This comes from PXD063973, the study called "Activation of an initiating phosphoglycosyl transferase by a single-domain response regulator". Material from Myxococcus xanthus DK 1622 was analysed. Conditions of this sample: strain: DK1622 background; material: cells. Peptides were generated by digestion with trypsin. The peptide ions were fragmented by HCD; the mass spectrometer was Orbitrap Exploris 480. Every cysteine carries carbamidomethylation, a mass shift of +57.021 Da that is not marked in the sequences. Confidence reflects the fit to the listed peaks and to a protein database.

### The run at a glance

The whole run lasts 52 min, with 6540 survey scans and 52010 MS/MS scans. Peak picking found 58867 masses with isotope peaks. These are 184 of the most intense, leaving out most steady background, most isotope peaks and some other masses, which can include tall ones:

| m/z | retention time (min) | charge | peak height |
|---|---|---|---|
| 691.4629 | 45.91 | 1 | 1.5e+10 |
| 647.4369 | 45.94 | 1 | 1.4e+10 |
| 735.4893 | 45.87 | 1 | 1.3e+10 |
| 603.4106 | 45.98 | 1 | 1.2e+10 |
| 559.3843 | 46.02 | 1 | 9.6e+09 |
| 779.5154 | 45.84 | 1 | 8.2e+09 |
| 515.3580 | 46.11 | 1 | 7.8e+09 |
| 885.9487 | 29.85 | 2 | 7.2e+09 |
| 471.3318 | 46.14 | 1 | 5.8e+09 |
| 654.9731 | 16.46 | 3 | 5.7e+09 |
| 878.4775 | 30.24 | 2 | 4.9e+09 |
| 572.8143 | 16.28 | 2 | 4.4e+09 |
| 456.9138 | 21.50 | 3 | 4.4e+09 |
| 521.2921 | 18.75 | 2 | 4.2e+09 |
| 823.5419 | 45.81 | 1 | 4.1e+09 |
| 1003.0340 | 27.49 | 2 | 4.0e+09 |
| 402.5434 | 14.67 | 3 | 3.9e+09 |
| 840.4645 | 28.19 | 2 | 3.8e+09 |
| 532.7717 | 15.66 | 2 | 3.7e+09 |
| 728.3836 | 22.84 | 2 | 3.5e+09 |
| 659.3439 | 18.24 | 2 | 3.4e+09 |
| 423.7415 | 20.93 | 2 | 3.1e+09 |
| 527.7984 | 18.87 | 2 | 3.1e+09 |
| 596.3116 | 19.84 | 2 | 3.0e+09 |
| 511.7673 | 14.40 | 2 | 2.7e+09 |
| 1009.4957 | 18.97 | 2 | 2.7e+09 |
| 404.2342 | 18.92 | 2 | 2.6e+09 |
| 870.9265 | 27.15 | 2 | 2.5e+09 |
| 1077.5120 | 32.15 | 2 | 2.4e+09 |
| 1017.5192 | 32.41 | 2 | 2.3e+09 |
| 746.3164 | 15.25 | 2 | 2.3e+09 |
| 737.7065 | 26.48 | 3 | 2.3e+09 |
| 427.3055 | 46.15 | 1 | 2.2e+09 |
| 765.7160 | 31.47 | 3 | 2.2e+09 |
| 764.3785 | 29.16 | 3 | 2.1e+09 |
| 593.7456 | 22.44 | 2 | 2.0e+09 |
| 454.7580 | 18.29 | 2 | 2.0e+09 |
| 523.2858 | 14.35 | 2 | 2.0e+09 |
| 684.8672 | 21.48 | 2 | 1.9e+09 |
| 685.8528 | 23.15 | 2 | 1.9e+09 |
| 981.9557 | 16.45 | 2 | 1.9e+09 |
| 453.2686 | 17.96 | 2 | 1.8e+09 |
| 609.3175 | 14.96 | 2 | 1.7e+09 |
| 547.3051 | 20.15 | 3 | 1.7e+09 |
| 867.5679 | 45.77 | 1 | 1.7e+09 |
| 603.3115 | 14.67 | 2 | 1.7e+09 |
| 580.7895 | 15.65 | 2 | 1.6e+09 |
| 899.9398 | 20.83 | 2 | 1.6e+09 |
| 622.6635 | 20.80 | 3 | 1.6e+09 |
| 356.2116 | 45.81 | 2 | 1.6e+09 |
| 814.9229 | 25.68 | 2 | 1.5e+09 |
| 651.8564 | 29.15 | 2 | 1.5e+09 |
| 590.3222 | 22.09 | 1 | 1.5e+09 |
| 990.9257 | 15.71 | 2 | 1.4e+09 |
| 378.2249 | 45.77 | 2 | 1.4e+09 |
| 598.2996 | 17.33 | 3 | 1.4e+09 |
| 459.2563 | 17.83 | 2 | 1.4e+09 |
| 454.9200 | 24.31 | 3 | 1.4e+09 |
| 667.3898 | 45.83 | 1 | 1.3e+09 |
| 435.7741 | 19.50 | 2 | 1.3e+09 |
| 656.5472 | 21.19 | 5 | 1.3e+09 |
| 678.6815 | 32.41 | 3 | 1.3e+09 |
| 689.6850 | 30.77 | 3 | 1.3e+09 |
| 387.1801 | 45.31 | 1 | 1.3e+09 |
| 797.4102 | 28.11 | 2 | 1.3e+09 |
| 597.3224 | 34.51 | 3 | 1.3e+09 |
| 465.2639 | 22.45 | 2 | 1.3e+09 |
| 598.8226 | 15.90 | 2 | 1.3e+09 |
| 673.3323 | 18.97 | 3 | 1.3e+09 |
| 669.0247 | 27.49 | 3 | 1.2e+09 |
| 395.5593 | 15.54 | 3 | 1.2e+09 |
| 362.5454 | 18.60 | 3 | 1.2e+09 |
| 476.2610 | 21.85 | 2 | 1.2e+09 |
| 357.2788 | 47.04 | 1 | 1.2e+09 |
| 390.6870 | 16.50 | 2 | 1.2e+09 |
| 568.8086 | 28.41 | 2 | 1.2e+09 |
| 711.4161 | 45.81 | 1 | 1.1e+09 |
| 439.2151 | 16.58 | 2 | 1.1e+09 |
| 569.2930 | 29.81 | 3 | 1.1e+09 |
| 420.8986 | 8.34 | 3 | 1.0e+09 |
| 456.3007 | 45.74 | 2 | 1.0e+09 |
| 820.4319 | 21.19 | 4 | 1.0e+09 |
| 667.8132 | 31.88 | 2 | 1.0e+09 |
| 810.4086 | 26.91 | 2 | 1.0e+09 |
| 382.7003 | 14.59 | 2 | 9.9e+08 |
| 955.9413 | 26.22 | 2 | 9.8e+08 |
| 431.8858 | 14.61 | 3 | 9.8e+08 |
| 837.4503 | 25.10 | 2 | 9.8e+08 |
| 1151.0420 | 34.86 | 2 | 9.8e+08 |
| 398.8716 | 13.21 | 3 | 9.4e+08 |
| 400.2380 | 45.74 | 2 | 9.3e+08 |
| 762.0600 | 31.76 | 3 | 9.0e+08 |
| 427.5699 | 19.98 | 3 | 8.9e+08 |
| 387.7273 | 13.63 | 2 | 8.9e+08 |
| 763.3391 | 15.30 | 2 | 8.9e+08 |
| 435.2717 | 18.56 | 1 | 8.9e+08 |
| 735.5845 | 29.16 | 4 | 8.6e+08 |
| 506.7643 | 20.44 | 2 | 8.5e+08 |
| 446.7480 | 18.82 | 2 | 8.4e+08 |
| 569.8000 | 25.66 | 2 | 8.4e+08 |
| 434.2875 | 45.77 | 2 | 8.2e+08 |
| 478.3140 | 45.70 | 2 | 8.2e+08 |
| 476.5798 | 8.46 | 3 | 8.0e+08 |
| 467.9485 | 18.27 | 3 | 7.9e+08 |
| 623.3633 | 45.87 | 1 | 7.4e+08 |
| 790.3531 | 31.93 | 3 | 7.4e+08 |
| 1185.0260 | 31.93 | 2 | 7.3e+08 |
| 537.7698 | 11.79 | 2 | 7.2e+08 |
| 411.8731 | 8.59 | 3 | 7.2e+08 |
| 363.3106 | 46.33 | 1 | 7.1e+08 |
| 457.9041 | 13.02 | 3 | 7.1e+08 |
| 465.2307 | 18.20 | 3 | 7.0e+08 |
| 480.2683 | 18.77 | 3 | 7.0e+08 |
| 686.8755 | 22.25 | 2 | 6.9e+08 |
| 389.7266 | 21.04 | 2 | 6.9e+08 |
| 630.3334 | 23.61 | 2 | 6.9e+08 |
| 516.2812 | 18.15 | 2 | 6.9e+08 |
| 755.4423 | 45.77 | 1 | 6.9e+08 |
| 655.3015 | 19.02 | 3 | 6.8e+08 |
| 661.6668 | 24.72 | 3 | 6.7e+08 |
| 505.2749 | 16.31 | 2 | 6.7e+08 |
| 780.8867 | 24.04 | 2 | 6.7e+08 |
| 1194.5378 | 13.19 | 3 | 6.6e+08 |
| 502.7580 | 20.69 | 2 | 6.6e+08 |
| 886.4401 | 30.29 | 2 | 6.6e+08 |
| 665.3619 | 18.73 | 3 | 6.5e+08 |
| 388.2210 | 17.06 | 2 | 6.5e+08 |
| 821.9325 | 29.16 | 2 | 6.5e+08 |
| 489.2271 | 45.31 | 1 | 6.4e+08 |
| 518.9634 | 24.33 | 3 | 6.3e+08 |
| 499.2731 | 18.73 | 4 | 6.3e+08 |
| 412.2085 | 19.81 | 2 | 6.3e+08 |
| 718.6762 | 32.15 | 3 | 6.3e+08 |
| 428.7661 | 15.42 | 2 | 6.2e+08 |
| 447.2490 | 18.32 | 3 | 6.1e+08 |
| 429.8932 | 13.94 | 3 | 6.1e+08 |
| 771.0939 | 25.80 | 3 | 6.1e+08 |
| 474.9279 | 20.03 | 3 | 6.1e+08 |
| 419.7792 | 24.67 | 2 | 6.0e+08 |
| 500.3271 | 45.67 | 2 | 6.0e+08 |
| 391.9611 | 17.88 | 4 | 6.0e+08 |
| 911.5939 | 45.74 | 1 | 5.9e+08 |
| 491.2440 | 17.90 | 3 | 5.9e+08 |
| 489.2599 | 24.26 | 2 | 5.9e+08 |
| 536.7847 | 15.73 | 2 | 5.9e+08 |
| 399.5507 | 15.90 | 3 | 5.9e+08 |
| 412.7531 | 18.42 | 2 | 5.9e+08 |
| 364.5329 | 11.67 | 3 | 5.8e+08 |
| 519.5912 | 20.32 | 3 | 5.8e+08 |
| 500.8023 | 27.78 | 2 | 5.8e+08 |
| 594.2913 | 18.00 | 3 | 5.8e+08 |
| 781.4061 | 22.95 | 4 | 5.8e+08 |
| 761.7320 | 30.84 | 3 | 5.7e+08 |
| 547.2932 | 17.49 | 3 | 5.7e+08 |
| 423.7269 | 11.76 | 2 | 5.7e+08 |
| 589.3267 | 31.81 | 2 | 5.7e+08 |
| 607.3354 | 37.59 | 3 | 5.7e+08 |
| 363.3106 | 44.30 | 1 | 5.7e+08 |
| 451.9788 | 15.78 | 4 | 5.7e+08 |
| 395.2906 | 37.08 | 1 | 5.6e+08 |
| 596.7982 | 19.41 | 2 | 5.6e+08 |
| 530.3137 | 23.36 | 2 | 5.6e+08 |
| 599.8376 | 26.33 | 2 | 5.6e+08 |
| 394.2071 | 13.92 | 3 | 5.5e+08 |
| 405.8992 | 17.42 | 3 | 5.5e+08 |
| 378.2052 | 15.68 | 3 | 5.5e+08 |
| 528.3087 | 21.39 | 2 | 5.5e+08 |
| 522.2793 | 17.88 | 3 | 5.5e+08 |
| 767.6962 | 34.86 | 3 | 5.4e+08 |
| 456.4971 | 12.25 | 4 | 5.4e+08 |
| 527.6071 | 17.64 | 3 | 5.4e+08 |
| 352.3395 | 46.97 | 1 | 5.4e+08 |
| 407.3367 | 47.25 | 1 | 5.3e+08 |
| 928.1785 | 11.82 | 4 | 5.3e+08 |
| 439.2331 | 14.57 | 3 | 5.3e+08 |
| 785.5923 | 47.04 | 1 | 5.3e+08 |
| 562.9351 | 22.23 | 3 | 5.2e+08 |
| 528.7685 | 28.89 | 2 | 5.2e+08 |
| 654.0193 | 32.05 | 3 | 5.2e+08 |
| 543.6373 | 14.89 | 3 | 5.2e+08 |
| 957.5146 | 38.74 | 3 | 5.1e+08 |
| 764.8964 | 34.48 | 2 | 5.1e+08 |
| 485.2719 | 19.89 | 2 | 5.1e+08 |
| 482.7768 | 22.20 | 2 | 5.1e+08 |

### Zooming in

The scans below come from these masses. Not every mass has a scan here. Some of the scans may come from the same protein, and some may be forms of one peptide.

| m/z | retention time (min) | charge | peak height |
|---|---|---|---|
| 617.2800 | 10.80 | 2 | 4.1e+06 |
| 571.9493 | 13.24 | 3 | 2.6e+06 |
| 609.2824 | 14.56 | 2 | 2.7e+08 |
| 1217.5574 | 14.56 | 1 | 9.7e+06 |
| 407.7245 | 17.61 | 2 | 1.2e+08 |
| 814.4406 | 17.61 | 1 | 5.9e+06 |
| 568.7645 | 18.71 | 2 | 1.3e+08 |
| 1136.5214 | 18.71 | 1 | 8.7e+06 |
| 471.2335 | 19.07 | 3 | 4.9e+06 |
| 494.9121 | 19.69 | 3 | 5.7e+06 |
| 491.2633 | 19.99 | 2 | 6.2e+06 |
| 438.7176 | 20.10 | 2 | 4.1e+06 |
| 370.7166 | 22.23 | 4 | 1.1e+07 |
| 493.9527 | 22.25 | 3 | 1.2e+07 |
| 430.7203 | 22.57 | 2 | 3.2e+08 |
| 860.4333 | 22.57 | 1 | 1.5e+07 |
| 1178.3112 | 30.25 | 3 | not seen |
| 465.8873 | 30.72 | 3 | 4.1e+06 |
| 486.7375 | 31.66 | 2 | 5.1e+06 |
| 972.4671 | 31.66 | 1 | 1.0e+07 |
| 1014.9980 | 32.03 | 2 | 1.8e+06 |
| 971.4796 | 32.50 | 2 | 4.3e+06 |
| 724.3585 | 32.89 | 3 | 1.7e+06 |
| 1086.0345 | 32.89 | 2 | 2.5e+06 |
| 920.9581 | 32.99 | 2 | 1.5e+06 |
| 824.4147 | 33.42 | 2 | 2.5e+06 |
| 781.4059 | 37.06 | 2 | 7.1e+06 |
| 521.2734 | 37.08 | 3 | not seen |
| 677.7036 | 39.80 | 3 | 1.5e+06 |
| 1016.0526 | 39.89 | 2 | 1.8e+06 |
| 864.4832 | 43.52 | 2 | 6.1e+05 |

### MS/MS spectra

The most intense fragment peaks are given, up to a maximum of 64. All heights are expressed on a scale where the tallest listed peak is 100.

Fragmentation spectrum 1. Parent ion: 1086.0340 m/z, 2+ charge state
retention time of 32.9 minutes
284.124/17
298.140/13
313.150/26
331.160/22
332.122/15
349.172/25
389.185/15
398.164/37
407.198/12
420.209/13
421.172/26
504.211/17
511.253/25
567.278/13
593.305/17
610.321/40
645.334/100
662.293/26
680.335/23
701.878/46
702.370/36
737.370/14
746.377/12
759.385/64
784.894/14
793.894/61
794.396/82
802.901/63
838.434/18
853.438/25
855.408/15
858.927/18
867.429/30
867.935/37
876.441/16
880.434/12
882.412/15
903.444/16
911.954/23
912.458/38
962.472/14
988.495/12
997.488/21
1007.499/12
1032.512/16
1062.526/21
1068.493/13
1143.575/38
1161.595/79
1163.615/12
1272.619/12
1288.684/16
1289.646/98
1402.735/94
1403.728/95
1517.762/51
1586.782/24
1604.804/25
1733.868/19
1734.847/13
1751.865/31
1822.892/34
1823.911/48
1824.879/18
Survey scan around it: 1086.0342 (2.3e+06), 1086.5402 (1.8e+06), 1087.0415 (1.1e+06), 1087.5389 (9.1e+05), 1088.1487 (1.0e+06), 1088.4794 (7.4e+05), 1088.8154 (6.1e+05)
Peptide: NPADLVIDHSVQIDSFATSAA
Probability correct: 0.99
Competing matches: none found
Source protein: Aconitate hydratase (acnA, Q1DCK3)
Peak labels: 349.172 [y4], 420.209 [y5], 567.278 [y6], 882.412 [y9], 398.164 [b4], 511.253 [b5], 610.321 [b6], 838.434 [b8], 1062.526 [b10], 1161.595 [b11], 1289.646 [b12], 645.334 [b12²⁺], 1402.735 [b13], 701.878 [b13²⁺], 1517.762 [b14], 759.385 [b14²⁺], 1604.804 [b15], 802.901 [b15²⁺], 1751.865 [b16], 876.441 [b16²⁺], 1822.892 [b17], 911.954 [b17²⁺], 962.472 [b18²⁺], 331.160 [y4-H2O], 1143.575 [b11-H2O], 1272.619 [b12-NH3], 1586.782 [b15-H2O], 793.894 [b15-H2O²⁺], 794.396 [b15-NH3²⁺], 1733.868 [b16-H2O], 1734.847 [b16-NH3], 867.429 [b16-H2O²⁺], 867.935 [b16-NH3²⁺], 903.444 [b17-NH3²⁺], 997.488 [b19-NH3²⁺], 1032.512 [b20-H2O²⁺], 284.124 [internal-PAD], 421.172 [internal-DSFA], 912.458 [b17²⁺ 13C], 1403.728 [b13 13C]

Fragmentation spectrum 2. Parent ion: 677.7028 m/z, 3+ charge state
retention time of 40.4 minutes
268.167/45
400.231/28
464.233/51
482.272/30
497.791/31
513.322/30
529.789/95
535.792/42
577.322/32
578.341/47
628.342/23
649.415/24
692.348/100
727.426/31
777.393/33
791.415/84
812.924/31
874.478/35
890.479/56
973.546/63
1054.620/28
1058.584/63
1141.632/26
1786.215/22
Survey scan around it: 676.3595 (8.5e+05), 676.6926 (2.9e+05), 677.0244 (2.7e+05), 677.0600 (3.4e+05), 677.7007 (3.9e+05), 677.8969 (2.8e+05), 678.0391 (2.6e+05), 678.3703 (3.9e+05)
Peptide: VLLQDFTGVPAVVDLAAM[Oxidation]R
Probability correct: 0.90
Competing matches: none found
Source protein: Aconitate hydratase (acnA, Q1DCK3)
Peak labels: 464.233 [y4], 577.322 [y5], 692.348 [y6], 791.415 [y7], 890.479 [y8], 1058.584 [y10], 529.789 [y10²⁺], 874.478 [b8], 973.546 [b9], 1141.632 [b11], 400.231 [y4-CH4SO], 513.322 [y5-CH4SO], 497.791 [y10-CH4SO²⁺], 268.167 [internal-VPA]

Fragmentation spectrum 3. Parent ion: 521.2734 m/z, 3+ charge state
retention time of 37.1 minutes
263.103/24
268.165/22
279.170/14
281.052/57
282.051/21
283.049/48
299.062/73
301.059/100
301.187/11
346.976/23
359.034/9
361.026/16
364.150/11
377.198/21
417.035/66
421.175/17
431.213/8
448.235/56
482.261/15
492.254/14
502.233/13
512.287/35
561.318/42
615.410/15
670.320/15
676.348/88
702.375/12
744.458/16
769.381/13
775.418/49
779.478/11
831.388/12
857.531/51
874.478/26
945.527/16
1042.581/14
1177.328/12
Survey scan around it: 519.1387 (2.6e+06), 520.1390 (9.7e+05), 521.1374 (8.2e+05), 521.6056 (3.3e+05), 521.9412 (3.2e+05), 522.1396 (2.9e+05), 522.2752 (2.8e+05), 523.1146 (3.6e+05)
Peptide: DFTGVPAVVDLAAMR
Probability correct: 0.99
Competing matches: none found
Source protein: Aconitate hydratase (acnA, Q1DCK3)
Peak labels: 377.198 [y3], 448.235 [y4], 561.318 [y5], 676.348 [y6], 775.418 [y7], 874.478 [y8], 945.527 [y9], 1042.581 [y10], 263.103 [b2], 364.150 [b3], 421.175 [b4], 431.213 [y4-NH3], 502.233 [b5-H2O], 670.320 [b7-H2O], 769.381 [b8-H2O], 268.165 [internal-VPA], 482.261 [internal-PAVVD]

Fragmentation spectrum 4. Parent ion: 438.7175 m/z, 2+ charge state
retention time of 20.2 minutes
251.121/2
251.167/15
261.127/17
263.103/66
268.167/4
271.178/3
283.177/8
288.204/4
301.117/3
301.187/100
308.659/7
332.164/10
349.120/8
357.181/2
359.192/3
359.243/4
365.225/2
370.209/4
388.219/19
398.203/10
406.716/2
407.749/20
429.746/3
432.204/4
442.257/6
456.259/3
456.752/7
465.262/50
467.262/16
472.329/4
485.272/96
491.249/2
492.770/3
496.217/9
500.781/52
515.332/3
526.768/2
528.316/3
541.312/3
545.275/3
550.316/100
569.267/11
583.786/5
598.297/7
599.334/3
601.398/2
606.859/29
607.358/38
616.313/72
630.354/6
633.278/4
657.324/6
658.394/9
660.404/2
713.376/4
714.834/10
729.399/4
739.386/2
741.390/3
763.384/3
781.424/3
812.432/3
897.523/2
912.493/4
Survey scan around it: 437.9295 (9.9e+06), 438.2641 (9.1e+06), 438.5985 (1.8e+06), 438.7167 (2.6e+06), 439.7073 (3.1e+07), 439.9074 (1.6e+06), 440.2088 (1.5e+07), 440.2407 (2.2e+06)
Peptide: M[Oxidation]LAWDPK
Probability correct: 0.90
Competing matches: none found
Source protein: Aconitate hydratase (acnA, Q1DCK3)
Peak labels: 359.192 [y3], 545.275 [y4], 616.313 [y5], 308.659 [y5²⁺], 729.399 [y6], 261.127 [b2], 332.164 [b3], 633.278 [b5], 598.297 [y5-H2O], 268.167 [b3-CH4SO]

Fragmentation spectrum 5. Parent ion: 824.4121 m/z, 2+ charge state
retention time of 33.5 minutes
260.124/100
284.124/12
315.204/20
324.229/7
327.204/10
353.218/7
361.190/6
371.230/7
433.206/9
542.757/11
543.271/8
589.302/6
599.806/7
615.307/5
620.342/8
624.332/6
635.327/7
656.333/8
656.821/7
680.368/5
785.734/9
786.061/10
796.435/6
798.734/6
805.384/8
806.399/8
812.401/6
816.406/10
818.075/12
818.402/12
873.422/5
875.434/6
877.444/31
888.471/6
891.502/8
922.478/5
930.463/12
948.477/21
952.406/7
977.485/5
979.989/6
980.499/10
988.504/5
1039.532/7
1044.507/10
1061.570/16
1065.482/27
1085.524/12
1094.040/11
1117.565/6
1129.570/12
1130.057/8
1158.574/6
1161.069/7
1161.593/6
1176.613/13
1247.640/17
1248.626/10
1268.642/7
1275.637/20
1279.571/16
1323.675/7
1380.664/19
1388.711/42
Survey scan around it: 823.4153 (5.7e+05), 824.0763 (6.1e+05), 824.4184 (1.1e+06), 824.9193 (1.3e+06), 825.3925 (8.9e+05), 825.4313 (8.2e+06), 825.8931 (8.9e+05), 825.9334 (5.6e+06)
Peptide: not identified

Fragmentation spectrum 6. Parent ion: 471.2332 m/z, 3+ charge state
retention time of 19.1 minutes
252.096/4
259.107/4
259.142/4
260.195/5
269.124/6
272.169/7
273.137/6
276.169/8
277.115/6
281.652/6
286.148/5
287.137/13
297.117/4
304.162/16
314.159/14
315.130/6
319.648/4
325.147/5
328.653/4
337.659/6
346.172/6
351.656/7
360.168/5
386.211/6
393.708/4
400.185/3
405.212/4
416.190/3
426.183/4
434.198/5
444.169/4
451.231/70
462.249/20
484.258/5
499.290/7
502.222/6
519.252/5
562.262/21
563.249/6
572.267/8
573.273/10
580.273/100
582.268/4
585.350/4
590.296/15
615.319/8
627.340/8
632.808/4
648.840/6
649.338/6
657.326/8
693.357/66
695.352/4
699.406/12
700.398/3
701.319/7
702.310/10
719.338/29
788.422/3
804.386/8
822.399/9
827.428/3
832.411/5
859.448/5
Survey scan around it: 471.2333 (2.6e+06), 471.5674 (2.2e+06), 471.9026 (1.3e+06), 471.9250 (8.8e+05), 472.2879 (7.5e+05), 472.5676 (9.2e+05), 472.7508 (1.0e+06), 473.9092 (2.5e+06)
Peptide: FKENAELEFER
Probability correct: 0.99
Competing matches: none found
Source protein: Aconitate hydratase (acnA, Q1DCK3)
Peak labels: 304.162 [y2], 451.231 [y3], 580.273 [y4], 693.357 [y5], 822.399 [y6], 632.808 [y10²⁺], 276.169 [b2], 405.212 [b3], 519.252 [b4], 590.296 [b5], 719.338 [b6], 360.168 [b6²⁺], 832.411 [b7], 286.148 [y2-H2O], 287.137 [y2-NH3], 434.198 [y3-NH3], 562.262 [y4-H2O], 563.249 [y4-NH3], 804.386 [y6-H2O], 259.142 [b2-NH3], 502.222 [b4-NH3], 573.273 [b5-NH3], 701.319 [b6-H2O], 702.310 [b6-NH3], 351.656 [b6-NH3²⁺], 297.117 [internal-ENA-H2O], 315.130 [internal-ENA], 444.169 [internal-ENAE]

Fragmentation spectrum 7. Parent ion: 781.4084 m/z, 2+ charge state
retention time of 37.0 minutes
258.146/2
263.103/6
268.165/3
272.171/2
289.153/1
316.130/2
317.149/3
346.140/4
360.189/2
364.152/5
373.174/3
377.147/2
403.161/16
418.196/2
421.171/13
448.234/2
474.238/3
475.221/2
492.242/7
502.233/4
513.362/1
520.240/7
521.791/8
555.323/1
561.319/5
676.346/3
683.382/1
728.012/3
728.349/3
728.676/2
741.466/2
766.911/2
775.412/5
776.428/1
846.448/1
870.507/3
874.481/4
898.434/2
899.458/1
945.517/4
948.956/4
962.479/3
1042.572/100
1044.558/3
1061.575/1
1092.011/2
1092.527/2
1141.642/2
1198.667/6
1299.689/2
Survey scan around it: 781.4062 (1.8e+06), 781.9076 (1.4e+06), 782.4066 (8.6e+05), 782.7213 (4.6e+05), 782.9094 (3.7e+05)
The same neutral mass as scan 3, at another charge and at about the same time. Shared peaks include that scan's b4, y4, y5, y6, y7, y8, y9 and y10.
Peptide: DFTGVPAVVDLAAMR
Probability correct: 0.99
Competing matches: none found
Source protein: Aconitate hydratase (acnA, Q1DCK3)
Peak labels: 448.234 [y4], 561.319 [y5], 676.346 [y6], 775.412 [y7], 874.481 [y8], 945.517 [y9], 1042.572 [y10], 521.791 [y10²⁺], 1141.642 [y11], 1198.667 [y12], 263.103 [b2], 364.152 [b3], 421.171 [b4], 520.240 [b5], 346.140 [b3-H2O], 403.161 [b4-H2O], 502.233 [b5-H2O], 492.242 [a5], 258.146 [internal-TGV], 268.165 [internal-VPA]

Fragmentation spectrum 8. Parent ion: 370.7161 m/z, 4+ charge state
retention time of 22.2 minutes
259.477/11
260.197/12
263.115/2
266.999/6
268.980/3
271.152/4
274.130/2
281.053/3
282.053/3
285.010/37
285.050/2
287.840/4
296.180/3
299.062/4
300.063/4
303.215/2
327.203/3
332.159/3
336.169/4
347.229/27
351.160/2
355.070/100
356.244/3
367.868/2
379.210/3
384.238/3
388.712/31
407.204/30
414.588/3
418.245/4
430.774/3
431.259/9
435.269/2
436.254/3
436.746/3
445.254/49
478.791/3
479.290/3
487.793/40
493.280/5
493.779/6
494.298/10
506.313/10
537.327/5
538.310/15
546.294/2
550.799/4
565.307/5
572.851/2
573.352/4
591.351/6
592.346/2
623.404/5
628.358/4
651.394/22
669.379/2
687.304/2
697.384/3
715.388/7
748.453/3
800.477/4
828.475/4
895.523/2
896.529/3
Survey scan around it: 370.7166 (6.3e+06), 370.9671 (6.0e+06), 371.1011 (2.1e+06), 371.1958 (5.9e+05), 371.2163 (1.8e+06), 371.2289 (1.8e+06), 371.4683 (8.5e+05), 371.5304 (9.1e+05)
Peptide: THPAVNRLPFSLK
Probability correct: 0.99
Competing matches: none found
Source protein: Aconitate hydratase (acnA, Q1DCK3)
Peak labels: 260.197 [y2], 347.229 [y3], 494.298 [y4], 591.351 [y5], 296.180 [y5²⁺], 430.774 [y7²⁺], 487.793 [y8²⁺], 537.327 [y9²⁺], 572.851 [y10²⁺], 414.588 [y11³⁺], 336.169 [b3], 407.204 [b4], 388.712 [b7²⁺], 259.477 [b7³⁺], 445.254 [b8²⁺], 493.779 [b9²⁺], 478.791 [y8-H2O²⁺], 436.254 [b8-H2O²⁺], 436.746 [b8-NH3²⁺], 379.210 [a4], 271.152 [internal-NR], 332.159 [internal-PFS], 384.238 [internal-NRL], 538.310 [internal-PAVNR], 651.394 [internal-PAVNRL], 479.290 [y8-H2O²⁺ 13C], 573.352 [y10²⁺ 13C]

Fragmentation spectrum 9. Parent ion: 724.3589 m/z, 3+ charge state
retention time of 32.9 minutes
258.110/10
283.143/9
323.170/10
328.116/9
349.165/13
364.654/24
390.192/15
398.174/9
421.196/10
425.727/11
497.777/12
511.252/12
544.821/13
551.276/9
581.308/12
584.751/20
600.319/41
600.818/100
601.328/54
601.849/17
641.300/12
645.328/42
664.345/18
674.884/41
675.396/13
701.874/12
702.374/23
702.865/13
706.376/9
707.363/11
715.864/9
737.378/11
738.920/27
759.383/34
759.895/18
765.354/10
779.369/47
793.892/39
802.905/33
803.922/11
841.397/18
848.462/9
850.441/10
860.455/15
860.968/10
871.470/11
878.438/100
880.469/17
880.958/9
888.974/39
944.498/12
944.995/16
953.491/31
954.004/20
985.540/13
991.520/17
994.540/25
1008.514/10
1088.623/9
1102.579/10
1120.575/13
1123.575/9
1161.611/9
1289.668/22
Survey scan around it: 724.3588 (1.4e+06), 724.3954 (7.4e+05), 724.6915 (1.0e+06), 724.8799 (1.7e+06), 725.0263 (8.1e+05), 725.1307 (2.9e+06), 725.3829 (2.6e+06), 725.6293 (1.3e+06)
The same neutral mass as scan 1, at another charge and at about the same time. The peaks in common include scan 1's b4, b5, b11, b12, b12²⁺, b13²⁺, b14²⁺ and b15²⁺.
Peptide: NPADLVIDHSVQIDSFATSAA
Probability correct: 0.75
Competing matches: none found
Source protein: Aconitate hydratase (acnA, Q1DCK3), if the peptide is right
Peak labels: 944.995 [y18²⁺], 283.143 [b3], 398.174 [b4], 511.252 [b5], 1161.611 [b11], 581.308 [b11²⁺], 1289.668 [b12], 645.328 [b12²⁺], 701.874 [b13²⁺], 759.383 [b14²⁺], 802.905 [b15²⁺], 878.438 [y17-H2O²⁺], 706.376 [b7-NH3], 793.892 [b15-H2O²⁺], 953.491 [b18-H2O²⁺]

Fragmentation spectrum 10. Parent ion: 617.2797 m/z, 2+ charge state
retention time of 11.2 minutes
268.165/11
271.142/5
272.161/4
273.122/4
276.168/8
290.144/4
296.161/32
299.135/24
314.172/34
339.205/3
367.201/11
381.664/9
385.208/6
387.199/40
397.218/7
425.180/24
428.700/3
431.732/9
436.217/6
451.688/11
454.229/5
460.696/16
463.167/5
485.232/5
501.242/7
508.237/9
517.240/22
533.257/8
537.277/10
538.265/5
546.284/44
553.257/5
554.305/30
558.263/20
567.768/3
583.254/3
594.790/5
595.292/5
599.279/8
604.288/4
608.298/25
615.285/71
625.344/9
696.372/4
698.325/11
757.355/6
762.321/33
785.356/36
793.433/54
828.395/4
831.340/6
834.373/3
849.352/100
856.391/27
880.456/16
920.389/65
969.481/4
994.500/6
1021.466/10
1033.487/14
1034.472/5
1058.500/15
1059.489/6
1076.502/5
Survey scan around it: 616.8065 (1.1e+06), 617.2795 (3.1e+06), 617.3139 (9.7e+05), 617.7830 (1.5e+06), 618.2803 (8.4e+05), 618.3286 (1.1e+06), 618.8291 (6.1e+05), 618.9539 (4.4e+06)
Peptide: EALASM[Oxidation]GGNPDR
Probability correct: 0.99
Competing matches: none found
Source protein: Aconitate hydratase (acnA, Q1DCK3)
Peak labels: 290.144 [y2], 387.199 [y3], 501.242 [y4], 558.263 [y5], 615.285 [y6], 762.321 [y7], 381.664 [y7²⁺], 849.352 [y8], 425.180 [y8²⁺], 920.389 [y9], 460.696 [y9²⁺], 517.240 [y10²⁺], 314.172 [b3], 385.208 [b4], 273.122 [y2-NH3], 698.325 [y7-CH4SO], 785.356 [y8-CH4SO], 831.340 [y8-H2O], 856.391 [y9-CH4SO], 428.700 [y9-CH4SO²⁺], 451.688 [y9-H2O²⁺], 969.481 [y10-CH4SO], 508.237 [y10-H2O²⁺], 296.161 [b3-H2O], 367.201 [b4-H2O], 454.229 [b5-H2O], 272.161 [internal-LAS]

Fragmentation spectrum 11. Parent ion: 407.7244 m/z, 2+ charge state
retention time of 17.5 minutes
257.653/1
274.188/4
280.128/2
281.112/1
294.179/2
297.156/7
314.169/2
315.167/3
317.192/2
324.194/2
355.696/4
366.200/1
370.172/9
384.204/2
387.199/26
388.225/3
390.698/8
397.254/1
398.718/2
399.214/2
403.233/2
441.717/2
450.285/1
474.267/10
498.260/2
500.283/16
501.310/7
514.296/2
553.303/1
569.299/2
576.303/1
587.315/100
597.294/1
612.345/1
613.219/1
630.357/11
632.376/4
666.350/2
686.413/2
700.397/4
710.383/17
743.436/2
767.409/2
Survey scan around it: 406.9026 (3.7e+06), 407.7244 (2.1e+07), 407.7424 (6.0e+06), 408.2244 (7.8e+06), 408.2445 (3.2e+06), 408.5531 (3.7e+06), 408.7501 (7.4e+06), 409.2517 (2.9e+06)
Peptide: NLSLPDR
Probability correct: 0.99
Competing matches: none found
Source protein: Aconitate hydratase (acnA, Q1DCK3)
Peak labels: 387.199 [y3], 500.283 [y4], 587.315 [y5], 700.397 [y6], 315.167 [b3], 370.172 [y3-NH3], 569.299 [y5-H2O], 297.156 [b3-H2O], 398.718 [precursor-H2O²⁺], 399.214 [precursor-NH3²⁺]

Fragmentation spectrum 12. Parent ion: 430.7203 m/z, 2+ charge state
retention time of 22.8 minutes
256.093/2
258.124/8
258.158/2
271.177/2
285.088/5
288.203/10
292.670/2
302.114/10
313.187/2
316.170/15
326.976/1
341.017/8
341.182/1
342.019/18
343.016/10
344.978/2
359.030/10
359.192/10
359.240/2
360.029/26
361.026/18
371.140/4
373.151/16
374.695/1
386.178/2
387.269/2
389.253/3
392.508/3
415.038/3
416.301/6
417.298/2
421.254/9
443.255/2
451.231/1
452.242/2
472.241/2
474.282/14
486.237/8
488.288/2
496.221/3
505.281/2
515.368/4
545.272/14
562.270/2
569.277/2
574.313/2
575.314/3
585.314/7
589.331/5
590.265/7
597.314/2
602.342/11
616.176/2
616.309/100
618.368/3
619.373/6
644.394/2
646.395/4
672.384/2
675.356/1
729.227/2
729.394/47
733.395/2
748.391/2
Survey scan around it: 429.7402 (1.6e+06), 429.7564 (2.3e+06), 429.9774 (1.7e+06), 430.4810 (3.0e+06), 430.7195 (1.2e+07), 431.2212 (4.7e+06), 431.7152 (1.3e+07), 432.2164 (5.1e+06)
Against scan 4, this peptide measures about 15.99 Da lighter. Shared peaks include that scan's y3, y4, y5 and y6. Shifted by that mass: that scan's b3 to 316.170.
Peptide: MLAWDPK
Probability correct: 0.98
Competing matches: none found
Source protein: Aconitate hydratase (acnA, Q1DCK3)
Peak labels: 359.192 [y3], 545.272 [y4], 616.309 [y5], 729.394 [y6], 316.170 [b3], 341.182 [y3-H2O], 373.151 [internal-AWD], 486.237 [internal-LAWD]

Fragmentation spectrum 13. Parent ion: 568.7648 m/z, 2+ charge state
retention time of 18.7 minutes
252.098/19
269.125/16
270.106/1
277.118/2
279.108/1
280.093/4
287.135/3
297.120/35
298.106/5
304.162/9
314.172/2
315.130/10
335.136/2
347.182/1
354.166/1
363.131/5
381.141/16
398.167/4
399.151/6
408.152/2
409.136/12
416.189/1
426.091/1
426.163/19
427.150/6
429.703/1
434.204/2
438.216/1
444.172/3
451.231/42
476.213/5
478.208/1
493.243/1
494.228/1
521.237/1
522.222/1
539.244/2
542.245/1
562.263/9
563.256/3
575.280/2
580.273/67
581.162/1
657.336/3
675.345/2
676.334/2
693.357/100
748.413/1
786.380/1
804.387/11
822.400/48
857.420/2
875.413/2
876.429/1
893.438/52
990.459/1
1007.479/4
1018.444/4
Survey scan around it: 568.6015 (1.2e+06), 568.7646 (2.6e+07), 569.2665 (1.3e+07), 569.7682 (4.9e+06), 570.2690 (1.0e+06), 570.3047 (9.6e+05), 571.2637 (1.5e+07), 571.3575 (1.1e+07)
Against scan 6, this peptide measures about 275.16 Da lighter. Recurring here: that scan's y2, y3, y4, y5 and y6. Moved by the same mass: scan 6's b5 to 315.130 (b3 here), b6 to 444.172 (b4 here).
Peptide: ENAELEFER
Probability correct: 0.99
Competing matches: none found
Source protein: Aconitate hydratase (acnA, Q1DCK3)
Peak labels: 304.162 [y2], 451.231 [y3], 580.273 [y4], 693.357 [y5], 347.182 [y5²⁺], 822.400 [y6], 893.438 [y7], 1007.479 [y8], 315.130 [b3], 444.172 [b4], 434.204 [y3-NH3], 562.263 [y4-H2O], 675.345 [y5-H2O], 676.334 [y5-NH3], 804.387 [y6-H2O], 438.216 [y7-H2O²⁺], 990.459 [y8-NH3], 297.120 [b3-H2O], 298.106 [b3-NH3], 426.163 [b4-H2O], 427.150 [b4-NH3], 539.244 [b5-H2O], 287.135 [a3], 277.118 [internal-EF], 314.172 [internal-AEL]

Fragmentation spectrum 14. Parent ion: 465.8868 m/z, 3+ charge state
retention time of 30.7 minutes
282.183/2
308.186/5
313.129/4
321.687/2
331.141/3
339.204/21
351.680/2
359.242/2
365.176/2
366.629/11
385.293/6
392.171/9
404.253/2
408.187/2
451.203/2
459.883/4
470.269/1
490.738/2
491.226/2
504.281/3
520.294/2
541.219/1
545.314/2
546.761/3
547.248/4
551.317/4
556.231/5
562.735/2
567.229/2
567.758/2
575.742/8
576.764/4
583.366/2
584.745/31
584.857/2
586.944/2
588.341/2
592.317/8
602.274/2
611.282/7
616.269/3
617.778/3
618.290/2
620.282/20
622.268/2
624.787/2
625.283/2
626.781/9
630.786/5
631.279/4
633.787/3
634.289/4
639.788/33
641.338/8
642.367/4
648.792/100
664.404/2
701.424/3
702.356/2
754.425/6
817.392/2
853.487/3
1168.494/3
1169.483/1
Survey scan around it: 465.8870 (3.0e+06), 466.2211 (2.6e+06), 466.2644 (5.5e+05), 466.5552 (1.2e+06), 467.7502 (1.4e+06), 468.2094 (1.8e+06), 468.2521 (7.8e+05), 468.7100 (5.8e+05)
Peptide: VGSATYDLFSLGK plus a calcium ion in place of two protons (+37.947 Da), site not determined
Probability correct: 0.90
Competing matches: none found
Source protein: Aconitate hydratase (acnA, Q1DCK3)
Peak labels: 404.253 [y4], 551.317 [y5], 664.404 [y6], 576.764 [y10²⁺], 620.282 [y11²⁺], 648.792 [y12²⁺], 567.758 [y10-H2O²⁺], 611.282 [y11-H2O²⁺], 639.788 [y12-H2O²⁺], 459.883 [precursor-H2O³⁺]

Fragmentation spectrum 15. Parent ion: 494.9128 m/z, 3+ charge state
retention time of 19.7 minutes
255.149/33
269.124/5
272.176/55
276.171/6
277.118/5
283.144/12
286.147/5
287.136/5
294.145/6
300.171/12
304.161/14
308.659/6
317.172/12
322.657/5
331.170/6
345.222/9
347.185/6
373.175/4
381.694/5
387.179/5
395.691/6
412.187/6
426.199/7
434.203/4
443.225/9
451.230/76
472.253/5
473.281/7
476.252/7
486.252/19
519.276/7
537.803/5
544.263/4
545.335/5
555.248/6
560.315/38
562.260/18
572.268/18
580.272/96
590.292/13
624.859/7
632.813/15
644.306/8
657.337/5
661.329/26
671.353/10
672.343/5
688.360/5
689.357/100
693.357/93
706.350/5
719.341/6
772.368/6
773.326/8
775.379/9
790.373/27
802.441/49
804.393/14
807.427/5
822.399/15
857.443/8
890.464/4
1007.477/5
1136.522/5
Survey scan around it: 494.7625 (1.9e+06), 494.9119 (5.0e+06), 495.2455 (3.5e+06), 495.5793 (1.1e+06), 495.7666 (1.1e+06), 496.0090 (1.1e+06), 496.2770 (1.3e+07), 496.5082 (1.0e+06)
Compared with scan 6, the neutral mass is about 71.04 Da heavier. Recurring here: that scan's y2, y3, y4, y5, y6 and y10²⁺. Moved by the same mass, divided by the ion's charge: that scan's b3 to 476.252 (b4 here), b4 to 590.292 (b5 here), b5 to 661.329 (b6 here), b6 to 790.373 (b7 here), b6²⁺ to 395.691 (b7²⁺ here).
Peptide: AFKENAELEFER
Probability correct: 0.99
Competing matches: none found
Source protein: Aconitate hydratase (acnA, Q1DCK3)
Peak labels: 304.161 [y2], 451.230 [y3], 580.272 [y4], 693.357 [y5], 347.185 [y5²⁺], 822.399 [y6], 1007.477 [y8], 1136.522 [y9], 632.813 [y10²⁺], 706.350 [y11²⁺], 476.252 [b4], 590.292 [b5], 661.329 [b6], 331.170 [b6²⁺], 790.373 [b7], 395.691 [b7²⁺], 286.147 [y2-H2O], 287.136 [y2-NH3], 434.203 [y3-NH3], 562.260 [y4-H2O], 804.393 [y6-H2O], 644.306 [b6-NH3], 322.657 [b6-NH3²⁺], 772.368 [b7-H2O], 387.179 [b7-NH3²⁺], 443.225 [b8-H2O²⁺], 276.171 [internal-FK], 277.118 [internal-EF]

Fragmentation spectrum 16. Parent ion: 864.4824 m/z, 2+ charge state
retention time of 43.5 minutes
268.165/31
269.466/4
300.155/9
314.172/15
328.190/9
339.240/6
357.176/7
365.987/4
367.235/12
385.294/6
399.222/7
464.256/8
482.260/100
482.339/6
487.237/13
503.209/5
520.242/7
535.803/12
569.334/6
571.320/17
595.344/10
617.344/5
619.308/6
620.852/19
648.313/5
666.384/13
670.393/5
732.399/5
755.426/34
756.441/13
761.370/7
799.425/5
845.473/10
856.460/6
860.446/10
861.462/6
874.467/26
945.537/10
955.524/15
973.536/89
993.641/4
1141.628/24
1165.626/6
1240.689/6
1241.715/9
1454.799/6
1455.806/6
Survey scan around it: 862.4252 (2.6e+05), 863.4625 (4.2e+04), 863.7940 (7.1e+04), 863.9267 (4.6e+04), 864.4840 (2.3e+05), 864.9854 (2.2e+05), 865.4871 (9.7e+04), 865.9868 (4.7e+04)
Compared with scan 2, this peptide measures about 303.14 Da lighter. The peaks in common include scan 2's b8, b9 and b11.
Peptide: VLLQDFTGVPAVVDLAA
Probability correct: 0.90
Competing matches: none found
Source protein: Aconitate hydratase (acnA, Q1DCK3)
Peak labels: 755.426 [y8], 569.334 [b5], 874.467 [b8], 973.536 [b9], 1141.628 [b11], 1240.689 [b12], 1454.799 [b14], 799.425 [b7-H2O], 856.460 [b8-H2O], 955.524 [b9-H2O], 945.537 [a9], 268.165 [internal-VPA], 300.155 [internal-DLA], 314.172 [internal-VVD], 357.176 [internal-LQD], 367.235 [internal-VPAV], 399.222 [internal-VDLA], 482.260 [internal-PAVVD], 595.344 [internal-PAVVDL], 1455.806 [b14 13C]

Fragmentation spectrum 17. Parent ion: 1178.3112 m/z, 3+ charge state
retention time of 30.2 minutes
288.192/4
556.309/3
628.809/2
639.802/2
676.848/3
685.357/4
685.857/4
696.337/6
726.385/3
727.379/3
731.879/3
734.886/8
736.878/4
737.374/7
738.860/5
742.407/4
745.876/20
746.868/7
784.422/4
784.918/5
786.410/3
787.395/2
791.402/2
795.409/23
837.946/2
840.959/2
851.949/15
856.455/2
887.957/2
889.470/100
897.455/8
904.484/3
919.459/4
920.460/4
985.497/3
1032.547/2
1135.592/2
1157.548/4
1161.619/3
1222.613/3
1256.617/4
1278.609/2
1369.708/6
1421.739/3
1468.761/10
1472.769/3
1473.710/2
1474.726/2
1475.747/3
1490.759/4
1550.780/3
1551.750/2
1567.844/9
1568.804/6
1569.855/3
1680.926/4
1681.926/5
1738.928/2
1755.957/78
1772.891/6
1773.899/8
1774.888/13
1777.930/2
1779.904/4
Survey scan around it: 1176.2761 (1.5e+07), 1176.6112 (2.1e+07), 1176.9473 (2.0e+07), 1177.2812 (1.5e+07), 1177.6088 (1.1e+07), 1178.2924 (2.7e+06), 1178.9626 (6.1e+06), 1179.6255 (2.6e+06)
Peptide: no peptide assigned

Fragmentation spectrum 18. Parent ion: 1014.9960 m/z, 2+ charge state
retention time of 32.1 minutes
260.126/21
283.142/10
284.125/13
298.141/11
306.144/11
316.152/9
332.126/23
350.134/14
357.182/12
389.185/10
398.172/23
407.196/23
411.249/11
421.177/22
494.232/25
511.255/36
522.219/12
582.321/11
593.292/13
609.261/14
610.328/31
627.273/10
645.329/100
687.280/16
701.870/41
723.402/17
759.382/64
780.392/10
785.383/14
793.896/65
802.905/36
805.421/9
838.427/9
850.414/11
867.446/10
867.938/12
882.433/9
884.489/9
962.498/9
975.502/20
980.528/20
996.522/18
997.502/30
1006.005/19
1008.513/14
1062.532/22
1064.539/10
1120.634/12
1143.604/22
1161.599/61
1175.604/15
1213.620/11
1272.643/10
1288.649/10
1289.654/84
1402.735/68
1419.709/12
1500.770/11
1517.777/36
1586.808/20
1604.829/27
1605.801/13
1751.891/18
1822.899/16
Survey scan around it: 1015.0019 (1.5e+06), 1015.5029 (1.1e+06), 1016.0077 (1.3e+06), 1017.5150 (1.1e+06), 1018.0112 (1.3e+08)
Against scan 1, this peptide measures about 142.08 Da lighter. Recurring here: that scan's b13, b13²⁺, b14, b14²⁺, b15, b15²⁺, b16 and b17.
Peptide: NPADLVIDHSVQIDSFATS
Probability correct: 0.99
Competing matches: none found
Source protein: Aconitate hydratase (acnA, Q1DCK3)
Peak labels: 627.273 [y6], 1419.709 [y13], 283.142 [b3], 398.172 [b4], 511.255 [b5], 610.328 [b6], 723.402 [b7], 838.427 [b8], 975.502 [b9], 1062.532 [b10], 1161.599 [b11], 1289.654 [b12], 645.329 [b12²⁺], 1402.735 [b13], 701.870 [b13²⁺], 1517.777 [b14], 759.382 [b14²⁺], 1604.829 [b15], 802.905 [b15²⁺], 1751.891 [b16], 1822.899 [b17], 962.498 [b18²⁺], 260.126 [y3-H2O], 407.196 [y4-H2O], 609.261 [y6-H2O], 850.414 [y8-H2O], 494.232 [b5-NH3], 593.292 [b6-NH3], 1143.604 [b11-H2O], 1272.643 [b12-NH3], 1500.770 [b14-NH3], 1586.808 [b15-H2O], 793.896 [b15-H2O²⁺], 867.446 [b16-H2O²⁺], 867.938 [b16-NH3²⁺], 1006.005 [precursor-H2O²⁺], 284.125 [internal-PAD], 298.141 [internal-IDS-H2O], 306.144 [internal-SFA], 316.152 [internal-IDS], 332.126 [internal-DSF-H2O], 350.134 [internal-DSF], 357.182 [internal-QID], 421.177 [internal-DSFA]

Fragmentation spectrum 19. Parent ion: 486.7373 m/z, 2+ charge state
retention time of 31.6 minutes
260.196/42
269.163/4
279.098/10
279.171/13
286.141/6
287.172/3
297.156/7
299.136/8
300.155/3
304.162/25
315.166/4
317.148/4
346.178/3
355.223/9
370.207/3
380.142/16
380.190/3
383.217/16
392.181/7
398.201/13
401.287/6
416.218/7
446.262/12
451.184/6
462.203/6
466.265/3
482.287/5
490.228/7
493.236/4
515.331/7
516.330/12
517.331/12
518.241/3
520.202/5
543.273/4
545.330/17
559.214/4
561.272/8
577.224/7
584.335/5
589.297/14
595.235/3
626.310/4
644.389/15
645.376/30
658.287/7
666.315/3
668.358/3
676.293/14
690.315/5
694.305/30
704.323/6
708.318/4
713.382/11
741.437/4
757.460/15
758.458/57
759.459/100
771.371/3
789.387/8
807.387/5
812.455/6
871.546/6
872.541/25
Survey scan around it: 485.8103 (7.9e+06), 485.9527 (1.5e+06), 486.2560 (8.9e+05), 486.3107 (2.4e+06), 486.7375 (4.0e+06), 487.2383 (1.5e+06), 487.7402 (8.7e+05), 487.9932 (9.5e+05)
Peptide: VGSATYDLF
Probability correct: 0.95
Competing matches: none found
Source protein: Aconitate hydratase (acnA, Q1DCK3)
Peak labels: 279.171 [y2], 315.166 [b4], 416.218 [b5], 694.305 [b7], 807.387 [b8], 297.156 [b4-H2O], 398.201 [b5-H2O], 561.272 [b6-H2O], 676.293 [b7-H2O], 789.387 [b8-H2O], 287.172 [a4]

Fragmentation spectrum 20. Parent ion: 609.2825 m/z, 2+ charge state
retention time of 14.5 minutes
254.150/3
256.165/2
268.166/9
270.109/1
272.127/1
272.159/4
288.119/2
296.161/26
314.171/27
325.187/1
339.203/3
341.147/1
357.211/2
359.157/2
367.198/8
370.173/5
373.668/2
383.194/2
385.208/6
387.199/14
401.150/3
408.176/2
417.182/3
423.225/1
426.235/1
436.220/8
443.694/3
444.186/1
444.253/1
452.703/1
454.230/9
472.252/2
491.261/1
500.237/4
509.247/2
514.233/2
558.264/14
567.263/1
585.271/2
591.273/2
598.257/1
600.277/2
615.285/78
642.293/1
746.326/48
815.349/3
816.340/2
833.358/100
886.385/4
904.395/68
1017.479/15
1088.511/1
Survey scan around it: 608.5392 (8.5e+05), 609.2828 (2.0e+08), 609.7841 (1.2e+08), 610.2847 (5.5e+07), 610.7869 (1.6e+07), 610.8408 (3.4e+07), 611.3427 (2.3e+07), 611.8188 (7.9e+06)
Relative to scan 10, the neutral mass is about 15.99 Da lighter. Recurring here: that scan's b3, b4, y3, y5 and y6. Moved by the same mass, divided by the ion's charge: that scan's y7 to 746.326, y7²⁺ to 373.668, y8 to 833.358, y8²⁺ to 417.182, y9 to 904.395.
Peptide: EALASMGGNPDR
Probability correct: 0.99
Competing matches: none found
Source protein: Aconitate hydratase (acnA, Q1DCK3)
Peak labels: 387.199 [y3], 558.264 [y5], 615.285 [y6], 746.326 [y7], 373.668 [y7²⁺], 833.358 [y8], 417.182 [y8²⁺], 904.395 [y9], 452.703 [y9²⁺], 1017.479 [y10], 509.247 [y10²⁺], 1088.511 [y11], 314.171 [b3], 385.208 [b4], 370.173 [y3-NH3], 598.257 [y6-NH3], 815.349 [y8-H2O], 408.176 [y8-H2O²⁺], 886.385 [y9-H2O], 443.694 [y9-H2O²⁺], 444.186 [y9-NH3²⁺], 500.237 [y10-H2O²⁺], 296.161 [b3-H2O], 367.198 [b4-H2O], 454.230 [b5-H2O], 585.271 [b6-H2O], 642.293 [b7-H2O], 357.211 [a4], 600.277 [precursor-H2O²⁺], 254.150 [internal-LAS-H2O], 256.165 [internal-ALA], 272.159 [internal-LAS]

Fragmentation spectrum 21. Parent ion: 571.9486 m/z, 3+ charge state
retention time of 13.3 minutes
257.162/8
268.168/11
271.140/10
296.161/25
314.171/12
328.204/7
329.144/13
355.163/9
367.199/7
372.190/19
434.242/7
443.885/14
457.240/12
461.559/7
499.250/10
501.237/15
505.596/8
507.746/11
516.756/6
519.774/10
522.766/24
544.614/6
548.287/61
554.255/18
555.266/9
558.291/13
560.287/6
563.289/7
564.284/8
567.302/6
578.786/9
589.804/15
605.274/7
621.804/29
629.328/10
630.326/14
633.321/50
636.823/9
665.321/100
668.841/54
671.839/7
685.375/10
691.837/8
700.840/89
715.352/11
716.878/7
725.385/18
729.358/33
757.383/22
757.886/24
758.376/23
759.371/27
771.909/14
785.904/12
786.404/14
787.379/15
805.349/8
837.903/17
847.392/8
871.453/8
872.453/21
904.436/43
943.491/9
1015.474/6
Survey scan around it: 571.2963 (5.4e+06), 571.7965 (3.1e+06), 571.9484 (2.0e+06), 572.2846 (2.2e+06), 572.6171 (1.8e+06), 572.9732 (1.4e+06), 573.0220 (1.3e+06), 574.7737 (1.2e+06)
Compared with scan 10, the neutral mass is about 480.28 Da heavier. Recurring here: scan 10's b3. Moved by the same mass, divided by the ion's charge: scan 10's y7²⁺ to 621.804 (y11²⁺ here), y8²⁺ to 665.321 (y12²⁺ here), y9²⁺ to 700.840 (y13²⁺ here), y10²⁺ to 757.383 (y14²⁺ here).
Peptide: EALASM[Oxidation]GGNPDRINPR
Probability correct: 0.99
Competing matches: none found
Source protein: Aconitate hydratase (acnA, Q1DCK3)
Peak labels: 328.204 [y5²⁺], 434.242 [y7²⁺], 519.774 [y9²⁺], 548.287 [y10²⁺], 621.804 [y11²⁺], 665.321 [y12²⁺], 700.840 [y13²⁺], 757.383 [y14²⁺], 314.171 [b3], 589.804 [y11-CH4SO²⁺], 633.321 [y12-CH4SO²⁺], 668.841 [y13-CH4SO²⁺], 691.837 [y13-H2O²⁺], 725.385 [y14-CH4SO²⁺], 296.161 [b3-H2O], 367.199 [b4-H2O], 757.886 [y14²⁺ 13C]
Probable co-eluting peptide: GAAALEAGPGEAK (2+, m/z 571.30): 271.140 [b4], 558.291 [y6], 629.328 [y7], 871.453 [y9]

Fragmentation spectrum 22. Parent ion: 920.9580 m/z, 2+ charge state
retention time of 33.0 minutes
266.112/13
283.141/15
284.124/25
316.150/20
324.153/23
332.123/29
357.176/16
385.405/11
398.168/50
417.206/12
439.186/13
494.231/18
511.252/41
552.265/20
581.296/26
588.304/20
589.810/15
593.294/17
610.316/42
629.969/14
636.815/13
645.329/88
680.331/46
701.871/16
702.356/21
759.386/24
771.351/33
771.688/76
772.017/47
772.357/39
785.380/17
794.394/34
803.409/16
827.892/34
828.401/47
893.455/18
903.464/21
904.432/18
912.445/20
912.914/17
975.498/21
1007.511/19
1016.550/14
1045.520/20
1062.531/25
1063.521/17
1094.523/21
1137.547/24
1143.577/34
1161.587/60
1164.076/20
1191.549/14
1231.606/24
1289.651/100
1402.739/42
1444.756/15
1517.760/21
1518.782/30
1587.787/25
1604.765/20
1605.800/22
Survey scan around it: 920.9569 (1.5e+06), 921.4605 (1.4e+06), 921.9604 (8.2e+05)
Against scan 18, this peptide measures about 188.08 Da lighter. Recurring here: scan 18's b10, b11, b12, b12²⁺, b13, b13²⁺, b14 and b14²⁺. Moved by the same mass: scan 18's y6 to 439.186 (y4 here), y13 to 1231.606 (y11 here).
Peptide: NPADLVIDHSVQIDSFA
Probability correct: 0.99
Competing matches: none found
Source protein: Aconitate hydratase (acnA, Q1DCK3)
Peak labels: 324.153 [y3], 439.186 [y4], 552.265 [y5], 680.331 [y6], 1231.606 [y11], 283.141 [b3], 398.168 [b4], 511.252 [b5], 610.316 [b6], 975.498 [b9], 1062.531 [b10], 1161.587 [b11], 581.296 [b11²⁺], 1289.651 [b12], 645.329 [b12²⁺], 1402.739 [b13], 701.871 [b13²⁺], 1517.760 [b14], 759.386 [b14²⁺], 1604.765 [b15], 266.112 [b3-NH3], 494.231 [b5-NH3], 593.294 [b6-NH3], 1143.577 [b11-H2O], 636.815 [b12-NH3²⁺], 1587.787 [b15-NH3], 794.394 [b15-NH3²⁺], 912.445 [precursor-NH3²⁺], 284.124 [internal-PAD], 316.150 [internal-IDS], 357.176 [internal-QID]

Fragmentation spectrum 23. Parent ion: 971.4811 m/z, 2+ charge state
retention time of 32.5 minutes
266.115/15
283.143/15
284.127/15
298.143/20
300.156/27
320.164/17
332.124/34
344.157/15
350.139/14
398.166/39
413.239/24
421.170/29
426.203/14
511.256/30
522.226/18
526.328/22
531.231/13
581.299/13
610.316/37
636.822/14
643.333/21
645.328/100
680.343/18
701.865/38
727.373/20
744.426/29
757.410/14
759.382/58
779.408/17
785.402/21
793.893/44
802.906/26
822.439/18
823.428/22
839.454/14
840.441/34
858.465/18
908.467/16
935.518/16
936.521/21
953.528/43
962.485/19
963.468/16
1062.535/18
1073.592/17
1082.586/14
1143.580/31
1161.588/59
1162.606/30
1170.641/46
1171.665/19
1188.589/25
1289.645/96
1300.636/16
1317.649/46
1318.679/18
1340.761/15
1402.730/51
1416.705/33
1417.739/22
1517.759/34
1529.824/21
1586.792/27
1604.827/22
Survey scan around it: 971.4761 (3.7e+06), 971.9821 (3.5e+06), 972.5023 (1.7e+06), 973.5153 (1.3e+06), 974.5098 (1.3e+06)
Relative to scan 18, this peptide measures about 87.03 Da lighter. Shared peaks include scan 18's b11, b12, b12²⁺, b13, b13²⁺, b14, b14²⁺ and b15²⁺.
Peptide: NPADLVIDHSVQIDSFAT
Probability correct: 0.99
Competing matches: none found
Source protein: Aconitate hydratase (acnA, Q1DCK3)
Peak labels: 283.143 [b3], 398.166 [b4], 511.256 [b5], 610.316 [b6], 1161.588 [b11], 581.299 [b11²⁺], 1289.645 [b12], 645.328 [b12²⁺], 1402.730 [b13], 701.865 [b13²⁺], 1517.759 [b14], 759.382 [b14²⁺], 802.906 [b15²⁺], 320.164 [y3-H2O], 266.115 [b3-NH3], 1143.580 [b11-H2O], 1586.792 [b15-H2O], 793.893 [b15-H2O²⁺], 962.485 [precursor-H2O²⁺], 300.156 [internal-ADL], 421.170 [internal-DSFA]

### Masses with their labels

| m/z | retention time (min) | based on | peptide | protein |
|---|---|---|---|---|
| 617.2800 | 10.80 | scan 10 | EALASM[Oxidation]GGNPDR | acnA |
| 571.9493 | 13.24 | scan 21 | EALASM[Oxidation]GGNPDRINPR | acnA |
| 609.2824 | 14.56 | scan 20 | EALASMGGNPDR | acnA |
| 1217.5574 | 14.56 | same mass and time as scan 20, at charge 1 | EALASMGGNPDR | acnA |
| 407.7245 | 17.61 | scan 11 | NLSLPDR | acnA |
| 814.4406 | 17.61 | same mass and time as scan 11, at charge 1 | NLSLPDR | acnA |
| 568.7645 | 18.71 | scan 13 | ENAELEFER | acnA |
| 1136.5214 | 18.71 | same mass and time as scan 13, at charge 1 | ENAELEFER | acnA |
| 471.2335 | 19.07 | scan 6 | FKENAELEFER | acnA |
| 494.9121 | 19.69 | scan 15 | AFKENAELEFER | acnA |
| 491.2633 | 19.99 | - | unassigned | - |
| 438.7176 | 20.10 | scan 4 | M[Oxidation]LAWDPK | acnA |
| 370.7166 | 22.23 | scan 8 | THPAVNRLPFSLK | acnA |
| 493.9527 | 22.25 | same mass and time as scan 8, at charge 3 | THPAVNRLPFSLK | acnA |
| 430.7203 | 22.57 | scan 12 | MLAWDPK | acnA |
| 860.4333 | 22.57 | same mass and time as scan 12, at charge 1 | MLAWDPK | acnA |
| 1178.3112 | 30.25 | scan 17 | unassigned | - |
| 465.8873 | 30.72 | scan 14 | VGSATYDLFSLGK, carrying a calcium ion in place of two protons (+37.947 Da) at an undetermined site | acnA |
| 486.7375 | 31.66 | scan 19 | VGSATYDLF | acnA |
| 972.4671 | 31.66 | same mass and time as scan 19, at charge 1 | VGSATYDLF | acnA |
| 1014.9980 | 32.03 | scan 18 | NPADLVIDHSVQIDSFATS | acnA |
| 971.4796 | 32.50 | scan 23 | NPADLVIDHSVQIDSFAT | acnA |
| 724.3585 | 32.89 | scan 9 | NPADLVIDHSVQIDSFATSAA (uncertain) | acnA, if the peptide is right |
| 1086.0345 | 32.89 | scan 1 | NPADLVIDHSVQIDSFATSAA | acnA |
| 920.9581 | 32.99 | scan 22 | NPADLVIDHSVQIDSFA | acnA |
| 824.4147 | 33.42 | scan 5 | unassigned | - |
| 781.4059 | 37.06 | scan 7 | DFTGVPAVVDLAAMR | acnA |
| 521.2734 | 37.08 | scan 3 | DFTGVPAVVDLAAMR | acnA |
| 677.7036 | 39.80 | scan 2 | VLLQDFTGVPAVVDLAAM[Oxidation]R | acnA |
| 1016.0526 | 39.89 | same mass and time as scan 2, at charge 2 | VLLQDFTGVPAVVDLAAM[Oxidation]R | acnA |
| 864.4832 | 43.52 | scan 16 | VLLQDFTGVPAVVDLAA | acnA |

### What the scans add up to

- Scans 1, 2, 3, 4, 6, 7, 8, 10, 11, 12, 13, 14, 15, 16, 18, 19, 20, 21, 22 and 23: 17 peptides of Aconitate hydratase (acnA, Q1DCK3). These scans cover residues 13-25, 29-41, 64-70, 84-150 and 288-294 of its 909 residues. Scan 9 may belong here too.